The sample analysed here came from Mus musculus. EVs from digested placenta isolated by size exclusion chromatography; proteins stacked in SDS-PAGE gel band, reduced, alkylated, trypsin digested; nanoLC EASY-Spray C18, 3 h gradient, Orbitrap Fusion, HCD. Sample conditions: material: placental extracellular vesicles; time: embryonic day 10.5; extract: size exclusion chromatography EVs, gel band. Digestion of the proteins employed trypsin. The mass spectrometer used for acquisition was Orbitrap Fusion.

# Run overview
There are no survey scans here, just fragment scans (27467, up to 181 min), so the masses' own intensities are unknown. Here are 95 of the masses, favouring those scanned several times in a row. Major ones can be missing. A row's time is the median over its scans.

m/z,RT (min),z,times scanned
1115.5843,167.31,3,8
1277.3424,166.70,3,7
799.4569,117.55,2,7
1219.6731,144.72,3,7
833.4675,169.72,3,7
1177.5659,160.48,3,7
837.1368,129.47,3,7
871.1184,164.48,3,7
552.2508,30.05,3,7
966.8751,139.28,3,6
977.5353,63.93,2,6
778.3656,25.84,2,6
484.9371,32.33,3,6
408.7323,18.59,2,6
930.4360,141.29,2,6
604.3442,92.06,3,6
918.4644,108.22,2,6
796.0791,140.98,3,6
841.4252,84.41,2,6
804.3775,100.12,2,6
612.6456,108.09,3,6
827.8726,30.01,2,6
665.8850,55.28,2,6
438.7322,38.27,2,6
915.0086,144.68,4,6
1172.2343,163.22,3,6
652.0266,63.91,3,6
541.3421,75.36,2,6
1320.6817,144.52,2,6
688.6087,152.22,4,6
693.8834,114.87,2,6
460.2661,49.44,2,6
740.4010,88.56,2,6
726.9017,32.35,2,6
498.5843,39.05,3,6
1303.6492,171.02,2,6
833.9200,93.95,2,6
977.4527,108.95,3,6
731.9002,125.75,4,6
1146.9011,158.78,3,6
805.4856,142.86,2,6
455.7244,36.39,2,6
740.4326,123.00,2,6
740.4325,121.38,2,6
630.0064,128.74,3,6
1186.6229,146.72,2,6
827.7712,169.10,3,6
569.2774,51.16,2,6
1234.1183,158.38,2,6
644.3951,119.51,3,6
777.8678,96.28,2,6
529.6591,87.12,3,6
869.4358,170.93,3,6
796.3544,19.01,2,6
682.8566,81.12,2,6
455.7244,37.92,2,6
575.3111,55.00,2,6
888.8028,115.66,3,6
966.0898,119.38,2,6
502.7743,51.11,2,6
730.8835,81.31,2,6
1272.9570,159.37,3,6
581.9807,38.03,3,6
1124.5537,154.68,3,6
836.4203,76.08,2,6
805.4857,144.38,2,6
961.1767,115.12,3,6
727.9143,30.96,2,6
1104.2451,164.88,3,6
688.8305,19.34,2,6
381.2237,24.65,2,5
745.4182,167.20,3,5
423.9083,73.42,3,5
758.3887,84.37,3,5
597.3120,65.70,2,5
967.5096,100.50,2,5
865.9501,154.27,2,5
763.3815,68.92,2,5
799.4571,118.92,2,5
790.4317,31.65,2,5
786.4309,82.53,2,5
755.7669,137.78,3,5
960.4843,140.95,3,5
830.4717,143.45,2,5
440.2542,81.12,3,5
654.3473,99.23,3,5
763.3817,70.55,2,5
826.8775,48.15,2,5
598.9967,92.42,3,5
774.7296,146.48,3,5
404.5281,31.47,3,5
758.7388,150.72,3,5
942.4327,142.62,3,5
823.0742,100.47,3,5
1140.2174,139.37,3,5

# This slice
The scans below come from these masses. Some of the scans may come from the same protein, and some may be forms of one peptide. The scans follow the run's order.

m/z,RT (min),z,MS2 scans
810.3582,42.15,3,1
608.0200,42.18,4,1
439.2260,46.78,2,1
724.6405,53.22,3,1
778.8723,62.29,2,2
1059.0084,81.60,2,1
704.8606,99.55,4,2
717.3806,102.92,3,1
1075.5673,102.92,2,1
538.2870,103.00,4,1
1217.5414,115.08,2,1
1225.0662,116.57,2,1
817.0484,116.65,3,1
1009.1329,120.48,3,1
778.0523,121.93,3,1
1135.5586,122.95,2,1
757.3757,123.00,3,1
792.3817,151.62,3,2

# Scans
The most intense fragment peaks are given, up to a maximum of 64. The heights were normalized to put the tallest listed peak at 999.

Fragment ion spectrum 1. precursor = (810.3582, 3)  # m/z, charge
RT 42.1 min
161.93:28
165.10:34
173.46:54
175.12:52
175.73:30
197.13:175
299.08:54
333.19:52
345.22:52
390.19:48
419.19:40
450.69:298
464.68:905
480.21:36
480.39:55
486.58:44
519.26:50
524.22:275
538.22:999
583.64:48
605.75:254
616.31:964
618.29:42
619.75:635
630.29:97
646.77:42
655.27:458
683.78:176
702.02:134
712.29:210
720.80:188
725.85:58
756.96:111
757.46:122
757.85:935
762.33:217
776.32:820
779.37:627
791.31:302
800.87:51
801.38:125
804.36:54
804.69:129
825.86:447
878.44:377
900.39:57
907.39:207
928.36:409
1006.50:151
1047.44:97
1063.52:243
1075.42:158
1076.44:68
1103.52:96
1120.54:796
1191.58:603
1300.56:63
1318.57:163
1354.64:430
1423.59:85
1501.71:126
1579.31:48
Best hit: TRENEC[+58.0055]HFYAGGQVYPGEASR [90%]
From: Peroxiredoxin-4 (Prdx4, O08807)
Interpreted peaks: 538.22 (b8^2), 616.31 (y6), 464.68 (b7^2), 776.32 (b13^2), 1120.54 (y11), 619.75 (b9^2), 779.37 (y7), 1191.58 (y12), 655.27 (b10^2), 825.86 (b14^2), 1354.64 (y13), 928.36 (b7), 878.44 (y8), 791.31 (b6), 1063.52 (y10), 712.29 (b12^2), 907.39 (b15^2), 683.78 (b11^2), 1075.42 (b8), 1006.50 (y9), 804.69 (parent-17^3), 1501.71 (y14), 1047.44 (a8), 630.29 (b5), 1103.52 (y11-17), 1423.59 (b12), 1076.44 (b8+i), 900.39 (y16^2), 299.08 (C[+58.0055]H internal), 804.36 (parent-18^3), 175.12 (y1), 333.19 (y3), 519.26 (y5), 390.19 (y7^2)

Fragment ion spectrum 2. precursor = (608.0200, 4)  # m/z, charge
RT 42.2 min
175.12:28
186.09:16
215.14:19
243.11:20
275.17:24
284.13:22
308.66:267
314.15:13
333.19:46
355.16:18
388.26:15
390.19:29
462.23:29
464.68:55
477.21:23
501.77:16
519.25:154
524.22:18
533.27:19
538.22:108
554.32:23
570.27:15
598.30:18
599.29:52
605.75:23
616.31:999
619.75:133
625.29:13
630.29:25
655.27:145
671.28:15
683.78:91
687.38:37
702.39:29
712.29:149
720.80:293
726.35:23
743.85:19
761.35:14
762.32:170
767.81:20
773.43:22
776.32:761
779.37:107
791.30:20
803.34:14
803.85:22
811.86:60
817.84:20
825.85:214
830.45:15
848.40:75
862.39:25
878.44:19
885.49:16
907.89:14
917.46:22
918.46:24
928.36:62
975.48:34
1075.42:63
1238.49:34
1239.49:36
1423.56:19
The same neutral mass as scan 1, at another charge and at about the same time. The peaks in common include that scan's b14^2, y1, y3, y5, y6, y7, y7^2 and y8.
Best hit: TRENEC[+58.0055]HFYAGGQVYPGEASR [90%]
From: Peroxiredoxin-4 (Prdx4, O08807)
Interpreted peaks: 616.31 (y6), 776.32 (b13^2), 308.66 (y6^2), 825.85 (b14^2), 519.25 (y5), 712.29 (b12^2), 655.27 (b10^2), 619.75 (b9^2), 538.22 (b8^2), 779.37 (y7), 683.78 (b11^2), 1075.42 (b8), 928.36 (b7), 464.68 (b7^2), 333.19 (y3), 1239.49 (b9+i), 1238.49 (b9), 462.23 (y4), 390.19 (y7^2), 175.12 (y1), 630.29 (b5), 284.13 (PGE internal), 791.30 (b6), 767.81 (b13-17^2), 243.11 (GGQ internal), 878.44 (y8), 598.30 (y6-18), 355.16 (PGEA internal), 186.09 (GQ internal), 314.15 (AGGQ internal)

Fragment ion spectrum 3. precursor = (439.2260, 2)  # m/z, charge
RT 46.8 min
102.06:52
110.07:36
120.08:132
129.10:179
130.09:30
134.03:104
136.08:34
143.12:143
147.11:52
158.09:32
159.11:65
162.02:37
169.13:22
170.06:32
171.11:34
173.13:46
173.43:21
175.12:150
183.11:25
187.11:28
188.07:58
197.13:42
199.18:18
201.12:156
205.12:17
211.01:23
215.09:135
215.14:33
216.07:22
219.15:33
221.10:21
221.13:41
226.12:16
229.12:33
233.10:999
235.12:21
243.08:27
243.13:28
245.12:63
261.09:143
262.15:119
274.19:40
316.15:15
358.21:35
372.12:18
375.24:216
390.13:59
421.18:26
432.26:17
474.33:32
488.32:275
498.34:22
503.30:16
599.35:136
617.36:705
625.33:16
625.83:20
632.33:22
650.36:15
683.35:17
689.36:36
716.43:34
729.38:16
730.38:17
Best hit: C[+58.0055]VEILSR [90%]
From: 2-hydroxyacyl-CoA lyase 2 (Ilvbl, Q8BU33)
Interpreted peaks: 233.10 (a2), 617.36 (y5), 488.32 (y4), 375.24 (y3), 201.12 (LS internal), 175.12 (y1), 261.09 (b2), 599.35 (y5-18), 262.15 (y2), 134.03 (a1), 245.12 (y2-17), 390.13 (b3), 102.06 (imm E), 173.13 (LS-28 internal), 358.21 (y3-17), 716.43 (y6), 215.14 (EI-28 internal), 229.12 (VE internal), 158.09 (y1-17), 243.13 (EI internal), 243.08 (b2-18), 183.11 (LS-18 internal), 372.12 (b3-18)

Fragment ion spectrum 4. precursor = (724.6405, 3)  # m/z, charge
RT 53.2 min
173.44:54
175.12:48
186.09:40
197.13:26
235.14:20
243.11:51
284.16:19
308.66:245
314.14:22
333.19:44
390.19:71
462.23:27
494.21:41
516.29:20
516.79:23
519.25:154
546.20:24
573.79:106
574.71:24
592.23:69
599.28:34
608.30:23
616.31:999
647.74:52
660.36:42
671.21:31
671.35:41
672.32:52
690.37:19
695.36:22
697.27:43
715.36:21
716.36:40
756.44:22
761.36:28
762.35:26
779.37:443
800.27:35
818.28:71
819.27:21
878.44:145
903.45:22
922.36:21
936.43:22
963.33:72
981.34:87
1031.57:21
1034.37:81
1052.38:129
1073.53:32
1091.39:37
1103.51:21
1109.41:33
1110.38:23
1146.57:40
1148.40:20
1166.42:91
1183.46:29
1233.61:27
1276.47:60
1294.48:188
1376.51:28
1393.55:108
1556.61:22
Compared with scan 2, the neutral mass is about 257.15 Da lighter. Recurring here: scan 2's y3, y4, y5, y6, y6^2, y7, y7^2 and y8. Shifted by that mass, divided by the ion's charge: scan 2's b7 to 671.21 (b5 here), b8 to 818.28 (b6 here), b9 to 981.34 (b7 here), b13^2 to 647.74 (b11^2 here), b14^2 to 697.27 (b12^2 here).
Best hit: ENEC[+58.0055]HFYAGGQVYPGEASR [90%]
From: Peroxiredoxin-4 (Prdx4, O08807)
Interpreted peaks: 616.31 (y6), 779.37 (y7), 308.66 (y6^2), 1294.48 (b11), 519.25 (y5), 878.44 (y8), 1052.38 (b8), 1393.55 (b12), 1166.42 (b10), 981.34 (b7), 1034.37 (b8-18), 963.33 (b7-18), 390.19 (y7^2), 818.28 (b6), 1276.47 (b11-18), 647.74 (b11^2), 243.11 (GGQ internal), 175.12 (y1), 333.19 (y3), 697.27 (b12^2), 186.09 (GQ internal), 1091.39 (b9-18), 800.27 (b6-18), 599.28 (y6-17), 1109.41 (b9), 671.21 (b5), 761.36 (y7-18), 462.23 (y4), 762.35 (y7-17), 574.71 (b10-18^2), 546.20 (b9-18^2), 314.14 (AGGQ internal), 1556.61 (b13), 1103.51 (y11-17), 819.27 (b6+i), 1148.40 (b10-18)

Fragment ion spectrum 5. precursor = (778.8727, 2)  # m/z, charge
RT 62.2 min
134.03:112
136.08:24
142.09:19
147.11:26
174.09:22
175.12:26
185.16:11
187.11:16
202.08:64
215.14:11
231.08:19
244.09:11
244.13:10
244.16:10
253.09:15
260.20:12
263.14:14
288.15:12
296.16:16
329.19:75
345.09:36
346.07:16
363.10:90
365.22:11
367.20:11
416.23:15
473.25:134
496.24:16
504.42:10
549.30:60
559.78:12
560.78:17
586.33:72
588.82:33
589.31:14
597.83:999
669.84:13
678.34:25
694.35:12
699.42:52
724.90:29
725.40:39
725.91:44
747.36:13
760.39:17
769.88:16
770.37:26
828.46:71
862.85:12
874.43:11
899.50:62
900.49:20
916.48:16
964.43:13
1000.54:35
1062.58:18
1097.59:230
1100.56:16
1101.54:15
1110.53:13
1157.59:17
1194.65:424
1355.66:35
Best hit: NSC[+58.0055]PPTAELLGSPGR [90%]
From: Glutathione peroxidase 3 (Gpx3, P46412)
Interpreted peaks: 597.83 (y12^2), 1194.65 (y12), 1097.59 (y11), 473.25 (y5), 363.10 (b3), 329.19 (y3), 586.33 (y6), 828.46 (y8), 202.08 (b2), 899.50 (y9), 549.30 (y11^2), 699.42 (y7), 345.09 (b3-18), 1000.54 (y10), 1355.66 (y13), 588.82 (y12-18^2), 175.12 (y1), 678.34 (y13^2), 174.09 (a2), 900.49 (y9+i), 346.07 (b3-17), 496.24 (PPTAE internal), 296.16 (PPT internal), 416.23 (y4), 589.31 (y12-17^2), 367.20 (PPTA internal)

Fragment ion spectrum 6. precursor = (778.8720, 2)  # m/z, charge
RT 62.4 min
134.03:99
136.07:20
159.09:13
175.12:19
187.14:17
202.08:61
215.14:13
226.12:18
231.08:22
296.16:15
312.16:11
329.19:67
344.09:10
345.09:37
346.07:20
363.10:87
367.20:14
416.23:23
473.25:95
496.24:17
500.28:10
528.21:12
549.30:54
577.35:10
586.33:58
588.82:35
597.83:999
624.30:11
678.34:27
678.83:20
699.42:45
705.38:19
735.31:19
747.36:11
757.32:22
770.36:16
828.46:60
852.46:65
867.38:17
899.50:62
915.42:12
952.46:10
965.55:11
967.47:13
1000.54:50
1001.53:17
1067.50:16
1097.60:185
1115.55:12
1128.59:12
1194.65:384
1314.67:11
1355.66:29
Same precursor as scan 5 and at about the same time. Recurring here: scan 5's y9, y10, y11, y11^2, y12, y12^2, y13 and y13^2.
Best hit: NSC[+58.0055]PPTAELLGSPGR [90%]
From: Glutathione peroxidase 3 (Gpx3, P46412)
Interpreted peaks: 597.83 (y12^2), 1194.65 (y12), 1097.60 (y11), 473.25 (y5), 363.10 (b3), 329.19 (y3), 899.50 (y9), 202.08 (b2), 828.46 (y8), 586.33 (y6), 549.30 (y11^2), 1000.54 (y10), 699.42 (y7), 345.09 (b3-18), 588.82 (y12-18^2), 1355.66 (y13), 678.34 (y13^2), 416.23 (y4), 346.07 (b3-17), 678.83 (y13^2+i), 175.12 (y1), 496.24 (PPTAE internal), 1001.53 (y10+i), 770.36 (parent-17^2), 296.16 (PPT internal), 367.20 (PPTA internal), 312.16 (y3-17)

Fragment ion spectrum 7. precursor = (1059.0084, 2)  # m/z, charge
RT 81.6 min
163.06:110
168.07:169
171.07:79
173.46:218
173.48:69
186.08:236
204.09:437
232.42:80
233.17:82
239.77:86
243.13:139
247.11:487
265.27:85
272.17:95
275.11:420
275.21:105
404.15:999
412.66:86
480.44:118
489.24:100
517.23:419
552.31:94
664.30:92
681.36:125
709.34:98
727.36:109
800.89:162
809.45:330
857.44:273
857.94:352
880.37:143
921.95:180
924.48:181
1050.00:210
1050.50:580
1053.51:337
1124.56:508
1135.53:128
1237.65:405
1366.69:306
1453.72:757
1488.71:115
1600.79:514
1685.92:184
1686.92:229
Best hit: C[+58.0055]LELFSELAEDKENYKK [90%]
From: Heat shock protein HSP 90-beta (Hsp90ab1, P11499)
Interpreted peaks: 404.15 (b3), 1453.72 (y12), 1050.50 (parent-17^2), 1600.79 (y13), 1124.56 (y9), 247.11 (a2), 275.11 (b2), 517.23 (b4), 1237.65 (y10), 857.94 (y14^2+i), 1053.51 (y8), 809.45 (y6), 1366.69 (y11), 857.44 (y14^2), 1050.00 (parent-18^2), 924.48 (y7), 921.95 (y15^2), 800.89 (y13^2), 880.37 (b7), 243.13 (LE internal), 681.36 (y5), 727.36 (y12^2), 275.21 (y2), 489.24 (a4), 552.31 (y4), 664.30 (b5)

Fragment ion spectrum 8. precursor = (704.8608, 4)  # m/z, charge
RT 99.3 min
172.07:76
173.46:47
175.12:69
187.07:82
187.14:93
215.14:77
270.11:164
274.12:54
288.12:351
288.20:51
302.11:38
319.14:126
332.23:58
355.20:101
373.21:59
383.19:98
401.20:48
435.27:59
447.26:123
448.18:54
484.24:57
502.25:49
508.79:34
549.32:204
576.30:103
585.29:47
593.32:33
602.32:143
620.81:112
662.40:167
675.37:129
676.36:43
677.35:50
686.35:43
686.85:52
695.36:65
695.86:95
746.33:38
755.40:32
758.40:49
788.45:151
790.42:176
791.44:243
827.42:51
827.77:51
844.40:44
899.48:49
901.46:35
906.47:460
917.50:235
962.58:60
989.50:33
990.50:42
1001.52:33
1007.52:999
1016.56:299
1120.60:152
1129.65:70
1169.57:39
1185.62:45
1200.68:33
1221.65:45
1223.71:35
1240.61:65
Best hit: no reliable match

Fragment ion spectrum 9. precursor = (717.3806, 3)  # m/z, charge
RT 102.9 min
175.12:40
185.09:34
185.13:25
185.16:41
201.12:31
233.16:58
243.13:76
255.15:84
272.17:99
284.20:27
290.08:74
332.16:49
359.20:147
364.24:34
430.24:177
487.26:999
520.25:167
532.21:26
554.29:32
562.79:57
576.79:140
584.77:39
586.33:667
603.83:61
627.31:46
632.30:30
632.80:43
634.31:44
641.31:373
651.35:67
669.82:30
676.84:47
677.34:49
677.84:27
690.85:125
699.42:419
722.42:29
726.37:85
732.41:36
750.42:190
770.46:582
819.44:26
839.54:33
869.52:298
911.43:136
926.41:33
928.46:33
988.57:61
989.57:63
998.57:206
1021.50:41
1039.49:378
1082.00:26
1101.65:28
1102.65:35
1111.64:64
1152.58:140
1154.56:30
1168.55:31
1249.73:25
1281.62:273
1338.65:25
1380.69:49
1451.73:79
Best hit: LLHTADVC[+58.0055]QLEVALVGASPR [90%]
From: Glycosylated lysosomal membrane protein (Glmp, Q9JHJ3)
Interpreted peaks: 487.26 (y5), 586.33 (y6), 770.46 (y8), 699.42 (y7), 1039.49 (b9), 641.31 (b11^2), 869.52 (y9), 1281.62 (b11), 998.57 (y10), 750.42 (b7), 430.24 (y4), 520.25 (b9^2), 359.20 (y3), 576.79 (b10^2), 1152.58 (b10), 911.43 (b8), 690.85 (b12^2), 272.17 (y2), 726.37 (b13^2), 255.15 (y2-17), 1451.73 (b13), 243.13 (LE internal), 290.08 (C[+58.0055]Q internal), 651.35 (b6), 1111.64 (y11), 1380.69 (b12), 632.80 (b11-17^2), 175.12 (y1), 732.41 (b7-18), 364.24 (b3), 185.09 (SP internal), 632.30 (b11-18^2), 722.42 (a7), 284.20 (VAL internal), 532.21 (C[+58.0055]QLE internal), 185.13 (AL internal)

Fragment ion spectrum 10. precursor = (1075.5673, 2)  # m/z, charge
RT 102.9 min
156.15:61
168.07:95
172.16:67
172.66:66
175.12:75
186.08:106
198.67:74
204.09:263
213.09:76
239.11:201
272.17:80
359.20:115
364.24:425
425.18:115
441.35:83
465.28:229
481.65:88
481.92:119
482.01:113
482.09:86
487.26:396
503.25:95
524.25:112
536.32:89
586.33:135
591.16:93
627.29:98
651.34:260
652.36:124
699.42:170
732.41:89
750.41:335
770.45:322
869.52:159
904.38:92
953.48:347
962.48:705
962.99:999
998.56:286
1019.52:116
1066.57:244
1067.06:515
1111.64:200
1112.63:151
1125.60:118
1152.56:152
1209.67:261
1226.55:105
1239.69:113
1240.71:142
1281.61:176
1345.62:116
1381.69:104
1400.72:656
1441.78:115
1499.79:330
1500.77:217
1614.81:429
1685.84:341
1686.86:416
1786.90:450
The same neutral mass as scan 9, at another charge and at about the same time. Recurring here: scan 9's y3, y5, y6, y7, y8, y9, y10 and y11.
Best hit: LLHTADVC[+58.0055]QLEVALVGASPR [90%]
From: Glycosylated lysosomal membrane protein (Glmp, Q9JHJ3)
Interpreted peaks: 962.99 (y18^2+i), 962.48 (y18^2), 1400.72 (y13), 1067.06 (parent-17^2), 1786.90 (y17), 1614.81 (y15), 364.24 (b3), 1686.86 (y16+i), 487.26 (y5), 953.48 (y18-18^2), 1685.84 (y16), 750.41 (b7), 1499.79 (y14), 770.45 (y8), 998.56 (y10), 651.34 (b6), 1066.57 (parent-18^2), 465.28 (b4), 1500.77 (y14+i), 239.11 (HT internal), 1111.64 (y11), 1281.61 (b11), 699.42 (y7), 869.52 (y9), 1152.56 (b10), 1112.63 (y11+i), 1240.71 (y12+i), 586.33 (y6), 359.20 (y3), 425.18 (HTAD internal), 1239.69 (y12), 732.41 (b7-18), 536.32 (b5), 272.17 (y2), 175.12 (y1)

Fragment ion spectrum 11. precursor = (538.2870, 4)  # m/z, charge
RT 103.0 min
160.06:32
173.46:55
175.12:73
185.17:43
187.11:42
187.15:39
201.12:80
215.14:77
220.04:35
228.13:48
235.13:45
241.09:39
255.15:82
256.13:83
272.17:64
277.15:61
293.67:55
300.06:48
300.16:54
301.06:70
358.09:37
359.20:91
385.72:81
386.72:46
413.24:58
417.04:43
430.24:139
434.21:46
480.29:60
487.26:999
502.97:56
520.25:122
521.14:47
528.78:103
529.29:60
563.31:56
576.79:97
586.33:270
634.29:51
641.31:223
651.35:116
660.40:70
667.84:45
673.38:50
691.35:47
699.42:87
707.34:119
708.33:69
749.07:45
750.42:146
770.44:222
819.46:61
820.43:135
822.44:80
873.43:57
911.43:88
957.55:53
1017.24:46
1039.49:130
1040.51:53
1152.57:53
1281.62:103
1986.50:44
Same neutral mass as scan 9, at another charge and at about the same time. The peaks in common include scan 9's b11^2, y1, y2, y3, y4, y5, y6 and y7.
Best hit: LLHTADVC[+58.0055]QLEVALVGASPR [90%]
From: Glycosylated lysosomal membrane protein (Glmp, Q9JHJ3)
Interpreted peaks: 487.26 (y5), 586.33 (y6), 641.31 (b11^2), 750.42 (b7), 430.24 (y4), 1039.49 (b9), 520.25 (b9^2), 651.35 (b6), 1281.62 (b11), 576.79 (b10^2), 359.20 (y3), 911.43 (b8), 699.42 (y7), 256.13 (ASP internal), 255.15 (y2-17), 175.12 (y1), 272.17 (y2), 413.24 (LEVA internal), 293.67 (y6^2), 300.16 (EVA internal), 1152.57 (b10), 1040.51 (b9+i), 228.13 (VGA internal), 235.13 (y5-18^2)

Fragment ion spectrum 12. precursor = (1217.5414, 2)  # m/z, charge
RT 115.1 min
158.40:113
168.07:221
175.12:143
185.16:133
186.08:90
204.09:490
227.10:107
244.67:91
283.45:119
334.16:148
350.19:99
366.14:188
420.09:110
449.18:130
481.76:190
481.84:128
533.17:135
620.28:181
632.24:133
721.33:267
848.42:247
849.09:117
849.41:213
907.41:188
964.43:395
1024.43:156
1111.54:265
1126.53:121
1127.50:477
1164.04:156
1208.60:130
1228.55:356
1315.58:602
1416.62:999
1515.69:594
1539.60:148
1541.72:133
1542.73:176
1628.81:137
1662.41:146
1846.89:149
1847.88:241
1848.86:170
Best hit: LVSSPC[+58.0055]C[+58.0055]IVTSTYGWTANMER [90%]
From: Heat shock protein HSP 90-beta (Hsp90ab1, P11499)
Interpreted peaks: 1416.62 (y12), 1315.58 (y11), 1515.69 (y13), 1127.50 (y9), 964.43 (y8), 1228.55 (y10), 721.33 (y6), 907.41 (y7), 620.28 (y5), 1024.43 (y17^2), 175.12 (y1), 533.17 (PC[+58.0055]C[+58.0055]I internal), 185.16 (a2), 632.24 (PC[+58.0055]C[+58.0055]IV internal), 420.09 (PC[+58.0055]C[+58.0055] internal)

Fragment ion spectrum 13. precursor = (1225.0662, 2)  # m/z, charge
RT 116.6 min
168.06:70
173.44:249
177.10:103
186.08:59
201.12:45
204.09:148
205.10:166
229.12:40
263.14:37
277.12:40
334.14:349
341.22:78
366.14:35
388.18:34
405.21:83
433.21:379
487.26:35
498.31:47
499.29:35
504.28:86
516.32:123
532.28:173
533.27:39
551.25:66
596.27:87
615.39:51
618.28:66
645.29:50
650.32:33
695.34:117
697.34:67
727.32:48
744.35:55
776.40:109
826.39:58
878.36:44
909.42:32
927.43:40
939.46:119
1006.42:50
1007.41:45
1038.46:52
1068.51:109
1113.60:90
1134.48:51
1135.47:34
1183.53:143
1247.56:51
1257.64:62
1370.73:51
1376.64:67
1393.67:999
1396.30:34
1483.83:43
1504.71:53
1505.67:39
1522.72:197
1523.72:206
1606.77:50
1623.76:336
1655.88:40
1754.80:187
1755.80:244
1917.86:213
Best hit: GFEVVYMTEPIDEYC[+58.0055]VQQLK [90%]
From: Heat shock protein HSP 90-beta (Hsp90ab1, P11499)
Interpreted peaks: 1393.67 (y11), 433.21 (b4), 334.14 (b3), 1623.76 (y13), 1755.80 (y14+i), 1917.86 (y15), 1523.72 (y12+i), 1522.72 (y12), 1754.80 (y14), 532.28 (b5), 205.10 (b2), 1183.53 (y9), 516.32 (y4), 939.46 (y7), 695.34 (b6), 1068.51 (y8), 776.40 (y6), 177.10 (a2), 504.28 (a5), 405.21 (a4), 1376.64 (y11-17), 697.34 (y11^2), 618.28 (PIDEY internal), 826.39 (b7), 1504.71 (y12-18), 1038.46 (b9-18), 615.39 (y5), 498.31 (y4-18), 201.12 (EV-28 internal), 277.12 (FE internal), 229.12 (EV internal), 927.43 (b8), 1505.67 (y12-17), 263.14 (VY internal), 499.29 (y4-17), 909.42 (b8-18)

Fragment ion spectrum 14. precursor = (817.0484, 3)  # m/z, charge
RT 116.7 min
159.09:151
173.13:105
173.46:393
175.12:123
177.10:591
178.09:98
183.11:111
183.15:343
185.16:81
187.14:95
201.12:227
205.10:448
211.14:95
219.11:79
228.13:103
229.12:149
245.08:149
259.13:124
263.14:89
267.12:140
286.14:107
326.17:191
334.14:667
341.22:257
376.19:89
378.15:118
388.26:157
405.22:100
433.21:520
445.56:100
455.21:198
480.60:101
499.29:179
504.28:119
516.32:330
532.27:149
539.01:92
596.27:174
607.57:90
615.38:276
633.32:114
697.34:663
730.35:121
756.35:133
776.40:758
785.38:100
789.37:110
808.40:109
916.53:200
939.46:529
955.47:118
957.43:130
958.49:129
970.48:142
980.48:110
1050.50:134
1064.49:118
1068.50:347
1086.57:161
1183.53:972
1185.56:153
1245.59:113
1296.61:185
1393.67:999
The same neutral mass as scan 13, at another charge and at about the same time. Recurring here: that scan's y4, y5, y6, y7, y8, y9, y11 and y11^2.
Best hit: GFEVVYMTEPIDEYC[+58.0055]VQQLK [90%]
From: Heat shock protein HSP 90-beta (Hsp90ab1, P11499)
Interpreted peaks: 1393.67 (y11), 1183.53 (y9), 776.40 (y6), 334.14 (b3), 697.34 (y11^2), 177.10 (a2), 939.46 (y7), 433.21 (b4), 205.10 (b2), 1068.50 (y8), 183.15 (PI-28 internal), 516.32 (y4), 615.38 (y5), 201.12 (EV-28 internal), 455.21 (EPID internal), 326.17 (PID internal), 1296.61 (y10), 499.29 (y4-17), 388.26 (y3), 245.08 (DE internal), 532.27 (b5), 229.12 (EV internal), 1050.50 (y8-18), 504.28 (a5), 228.13 (VQ internal), 405.22 (a4), 211.14 (PI internal), 376.19 (FEV internal), 263.14 (VY internal)

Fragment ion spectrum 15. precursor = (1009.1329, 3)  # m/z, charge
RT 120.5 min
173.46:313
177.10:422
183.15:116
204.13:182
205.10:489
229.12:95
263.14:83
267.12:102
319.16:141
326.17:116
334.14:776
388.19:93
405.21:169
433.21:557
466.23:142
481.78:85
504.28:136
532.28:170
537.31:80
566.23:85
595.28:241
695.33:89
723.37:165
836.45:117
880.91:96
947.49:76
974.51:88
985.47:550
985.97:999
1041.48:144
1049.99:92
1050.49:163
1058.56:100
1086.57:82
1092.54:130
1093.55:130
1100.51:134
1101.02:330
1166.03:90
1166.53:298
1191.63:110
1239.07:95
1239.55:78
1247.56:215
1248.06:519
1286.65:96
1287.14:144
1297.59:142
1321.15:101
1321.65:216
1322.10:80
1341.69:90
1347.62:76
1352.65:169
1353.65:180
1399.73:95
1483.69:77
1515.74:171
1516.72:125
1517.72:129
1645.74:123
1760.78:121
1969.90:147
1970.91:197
Against scan 14, this peptide measures about 576.25 Da heavier. Shared peaks include scan 14's b2, b3, b4 and b5. Moved by the same mass, divided by the ion's charge: that scan's y5 to 1191.63 (y10 here), y6 to 1352.65 (y11 here), y7 to 1515.74 (y12 here), y11 to 1969.90 (y16 here), y11^2 to 985.47 (y16^2 here).
Best hit: GFEVVYMTEPIDEYC[+58.0055]VQQLKEFDGK [90%]
From: Heat shock protein HSP 90-beta (Hsp90ab1, P11499)
Interpreted peaks: 985.97 (y16^2+i), 334.14 (b3), 433.21 (b4), 985.47 (y16^2), 1248.06 (y20^2+i), 205.10 (b2), 177.10 (a2), 1101.02 (y18^2+i), 595.28 (y5), 1247.56 (y20^2), 1970.91 (y16+i), 204.13 (y2), 1353.65 (y11+i), 1515.74 (y12), 532.28 (b5), 405.21 (a4), 1352.65 (y11), 723.37 (y6), 1050.49 (y17^2+i), 1969.90 (y16), 1041.48 (y17-17^2), 466.23 (y4), 319.16 (y3), 504.28 (a5), 1100.51 (y18^2), 1517.72 (y12+2i), 1516.72 (y12+i), 836.45 (y7), 326.17 (PID internal), 1191.63 (y10), 229.12 (EV internal), 1049.99 (y17^2), 1166.03 (y19^2), 695.33 (b6), 263.14 (VY internal), 947.49 (y8-17)

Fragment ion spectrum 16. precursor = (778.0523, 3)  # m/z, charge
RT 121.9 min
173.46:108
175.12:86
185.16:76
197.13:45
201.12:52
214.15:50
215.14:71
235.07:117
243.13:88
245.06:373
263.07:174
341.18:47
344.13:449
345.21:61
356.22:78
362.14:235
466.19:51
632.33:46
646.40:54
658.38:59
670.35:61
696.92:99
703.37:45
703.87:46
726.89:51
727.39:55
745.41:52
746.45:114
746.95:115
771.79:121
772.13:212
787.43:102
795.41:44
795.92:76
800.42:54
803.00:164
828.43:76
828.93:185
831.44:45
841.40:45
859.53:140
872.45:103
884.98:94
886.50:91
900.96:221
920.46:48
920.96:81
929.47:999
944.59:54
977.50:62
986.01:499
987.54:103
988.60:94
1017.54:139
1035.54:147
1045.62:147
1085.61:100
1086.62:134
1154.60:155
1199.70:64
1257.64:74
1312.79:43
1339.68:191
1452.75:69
Best hit: C[+58.0055]TVIGGSGFLGQHMVEQLLER [90%]
From: Sterol-4-alpha-carboxylate 3-dehydrogenase, decarboxylating (Nsdhl, Q9R1J0)
Interpreted peaks: 929.47 (y17^2), 986.01 (y18^2), 344.13 (b3-18), 245.06 (b2-18), 362.14 (b3), 900.96 (y16^2), 1339.68 (y11), 828.93 (y14^2), 263.07 (b2), 1154.60 (y9), 1035.54 (y19^2), 1017.54 (y8), 235.07 (a2), 872.45 (y15^2), 787.43 (y6), 886.50 (y7), 243.13 (LE internal), 175.12 (y1), 920.96 (y17-17^2), 356.22 (LLE internal), 215.14 (LE-28 internal), 1452.75 (y12), 977.50 (y18-17^2), 670.35 (y11^2), 658.38 (y5), 727.39 (y12^2+i), 800.42 (y13^2), 201.12 (TV internal), 726.89 (y12^2), 920.46 (y17-18^2)

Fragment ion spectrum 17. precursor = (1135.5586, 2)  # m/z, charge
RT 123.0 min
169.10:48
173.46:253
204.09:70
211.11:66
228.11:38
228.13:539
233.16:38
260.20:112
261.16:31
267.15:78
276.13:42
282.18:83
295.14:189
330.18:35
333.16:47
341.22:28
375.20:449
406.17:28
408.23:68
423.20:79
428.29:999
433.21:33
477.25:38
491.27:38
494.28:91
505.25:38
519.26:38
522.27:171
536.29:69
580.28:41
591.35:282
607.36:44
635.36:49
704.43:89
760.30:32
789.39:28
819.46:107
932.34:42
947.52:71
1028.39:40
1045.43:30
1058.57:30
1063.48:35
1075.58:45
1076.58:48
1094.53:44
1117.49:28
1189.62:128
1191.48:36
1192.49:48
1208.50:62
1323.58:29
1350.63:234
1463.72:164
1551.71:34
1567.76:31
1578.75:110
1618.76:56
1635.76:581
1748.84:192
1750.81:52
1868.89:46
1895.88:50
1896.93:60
Best hit: VQFFIGDLC[+58.0055]NQQDLYPALK [90%]
From: Sterol-4-alpha-carboxylate 3-dehydrogenase, decarboxylating (Nsdhl, Q9R1J0)
Interpreted peaks: 428.29 (y4), 1635.76 (y14), 228.13 (b2), 375.20 (b3), 591.35 (y5), 1350.63 (y11), 1748.84 (y15), 295.14 (FF internal), 522.27 (b4), 1463.72 (y12), 1189.62 (y10), 260.20 (y2), 1578.75 (y13), 819.46 (y7), 494.28 (a4), 704.43 (y6), 282.18 (PAL internal), 423.20 (QFF internal), 267.15 (FF-28 internal), 947.52 (y8), 536.29 (QFFI internal), 408.23 (FFI internal), 211.11 (b2-17), 1618.76 (y14-17), 635.36 (b5), 169.10 (PA internal), 1076.58 (y9+i), 1075.58 (y9), 607.36 (a5), 276.13 (QF internal), 505.25 (b4-17), 233.16 (FI-28 internal), 433.21 (FIGD internal), 261.16 (FI internal), 789.39 (b7-18)

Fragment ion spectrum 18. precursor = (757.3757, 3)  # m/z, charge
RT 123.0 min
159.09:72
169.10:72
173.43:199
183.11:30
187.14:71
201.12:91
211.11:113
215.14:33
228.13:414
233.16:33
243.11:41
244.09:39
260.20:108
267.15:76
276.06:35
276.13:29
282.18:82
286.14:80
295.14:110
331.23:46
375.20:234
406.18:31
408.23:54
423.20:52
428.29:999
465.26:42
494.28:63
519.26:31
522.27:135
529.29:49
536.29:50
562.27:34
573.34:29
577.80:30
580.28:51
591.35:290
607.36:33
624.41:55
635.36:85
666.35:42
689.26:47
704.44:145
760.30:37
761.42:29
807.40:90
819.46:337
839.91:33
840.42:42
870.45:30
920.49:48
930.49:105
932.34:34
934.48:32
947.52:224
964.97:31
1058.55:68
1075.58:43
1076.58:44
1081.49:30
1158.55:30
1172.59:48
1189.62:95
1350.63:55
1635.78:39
Same neutral mass as scan 17, in a different charge state and at about the same time. The peaks in common include scan 17's y5, y6, y7, y8, y9, y10, y11 and y14.
Best hit: VQFFIGDLC[+58.0055]NQQDLYPALK [90%]
From: Sterol-4-alpha-carboxylate 3-dehydrogenase, decarboxylating (Nsdhl, Q9R1J0)
Interpreted peaks: 428.29 (y4), 228.13 (b2), 819.46 (y7), 591.35 (y5), 375.20 (b3), 947.52 (y8), 704.44 (y6), 522.27 (b4), 211.11 (b2-17), 295.14 (FF internal), 260.20 (y2), 930.49 (y8-17), 1189.62 (y10), 807.40 (b7), 635.36 (b5), 282.18 (PAL internal), 286.14 (IGD internal), 267.15 (FF-28 internal), 169.10 (PA internal), 1058.55 (y9-17), 494.28 (a4), 1350.63 (y11), 408.23 (FFI internal), 423.20 (QFF internal), 536.29 (QFFI internal), 529.29 (y9-18^2), 920.49 (b8), 1172.59 (y10-17), 331.23 (y3), 1076.58 (y9+i), 1075.58 (y9), 465.26 (y8-18^2), 243.11 (NQ internal), 244.09 (QD internal), 1635.78 (y14), 276.06 (C[+58.0055]N internal), 607.36 (a5), 1081.49 (b9), 276.13 (QF internal)

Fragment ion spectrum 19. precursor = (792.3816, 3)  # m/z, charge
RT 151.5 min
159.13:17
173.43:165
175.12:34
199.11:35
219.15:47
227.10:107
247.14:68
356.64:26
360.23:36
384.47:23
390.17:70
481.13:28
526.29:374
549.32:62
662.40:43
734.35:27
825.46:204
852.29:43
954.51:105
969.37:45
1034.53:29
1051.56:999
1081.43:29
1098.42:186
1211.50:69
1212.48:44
Best hit: VFIMDSC[+58.0055]DELIPEYLNFIR [90%]
From: Heat shock protein HSP 90-beta (Hsp90ab1, P11499)
Interpreted peaks: 1051.56 (y8), 526.29 (y8^2), 825.46 (y6), 1098.42 (b9), 227.10 (PE internal), 954.51 (y7), 390.17 (PEY internal), 1211.50 (b10), 247.14 (b2), 549.32 (y4), 219.15 (a2), 969.37 (b8), 1212.48 (b10+i), 662.40 (y5), 360.23 (b3), 199.11 (PE-28 internal), 175.12 (y1), 1034.53 (y8-17)

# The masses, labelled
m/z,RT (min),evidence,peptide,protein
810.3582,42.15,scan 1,TRENEC[+58.0055]HFYAGGQVYPGEASR,Prdx4
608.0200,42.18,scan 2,TRENEC[+58.0055]HFYAGGQVYPGEASR,Prdx4
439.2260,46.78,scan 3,C[+58.0055]VEILSR,Ilvbl
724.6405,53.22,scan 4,ENEC[+58.0055]HFYAGGQVYPGEASR,Prdx4
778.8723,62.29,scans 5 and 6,NSC[+58.0055]PPTAELLGSPGR,Gpx3
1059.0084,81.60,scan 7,C[+58.0055]LELFSELAEDKENYKK,Hsp90ab1
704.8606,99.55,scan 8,not assigned,-
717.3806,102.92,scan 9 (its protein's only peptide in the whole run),LLHTADVC[+58.0055]QLEVALVGASPR,Glmp (rests on one peptide)
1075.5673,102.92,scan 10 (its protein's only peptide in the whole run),LLHTADVC[+58.0055]QLEVALVGASPR,Glmp (rests on one peptide)
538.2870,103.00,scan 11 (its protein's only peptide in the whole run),LLHTADVC[+58.0055]QLEVALVGASPR,Glmp (rests on one peptide)
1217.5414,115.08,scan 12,LVSSPC[+58.0055]C[+58.0055]IVTSTYGWTANMER,Hsp90ab1
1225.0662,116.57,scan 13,GFEVVYMTEPIDEYC[+58.0055]VQQLK,Hsp90ab1
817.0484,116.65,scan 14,GFEVVYMTEPIDEYC[+58.0055]VQQLK,Hsp90ab1
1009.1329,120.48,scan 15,GFEVVYMTEPIDEYC[+58.0055]VQQLKEFDGK,Hsp90ab1
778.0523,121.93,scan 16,C[+58.0055]TVIGGSGFLGQHMVEQLLER,Nsdhl
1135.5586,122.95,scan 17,VQFFIGDLC[+58.0055]NQQDLYPALK,Nsdhl
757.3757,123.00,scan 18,VQFFIGDLC[+58.0055]NQQDLYPALK,Nsdhl
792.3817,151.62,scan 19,VFIMDSC[+58.0055]DELIPEYLNFIR,Hsp90ab1

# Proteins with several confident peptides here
- Scans 1, 2 and 4: 2 peptides of Peroxiredoxin-4 (Prdx4, O08807). These scans cover residues 49-69 of its 274 residues.
- Scans 7, 12, 13, 14, 15 and 19: 5 peptides of Heat shock protein HSP 90-beta (Hsp90ab1, P11499). These scans cover residues 360-378, 412-428, 507-531 and 584-604 of its 724 residues.
- Scans 16, 17 and 18: 2 peptides of Sterol-4-alpha-carboxylate 3-dehydrogenase, decarboxylating (Nsdhl, Q9R1J0). These scans cover residues 29-49 and 67-85 of its 362 residues.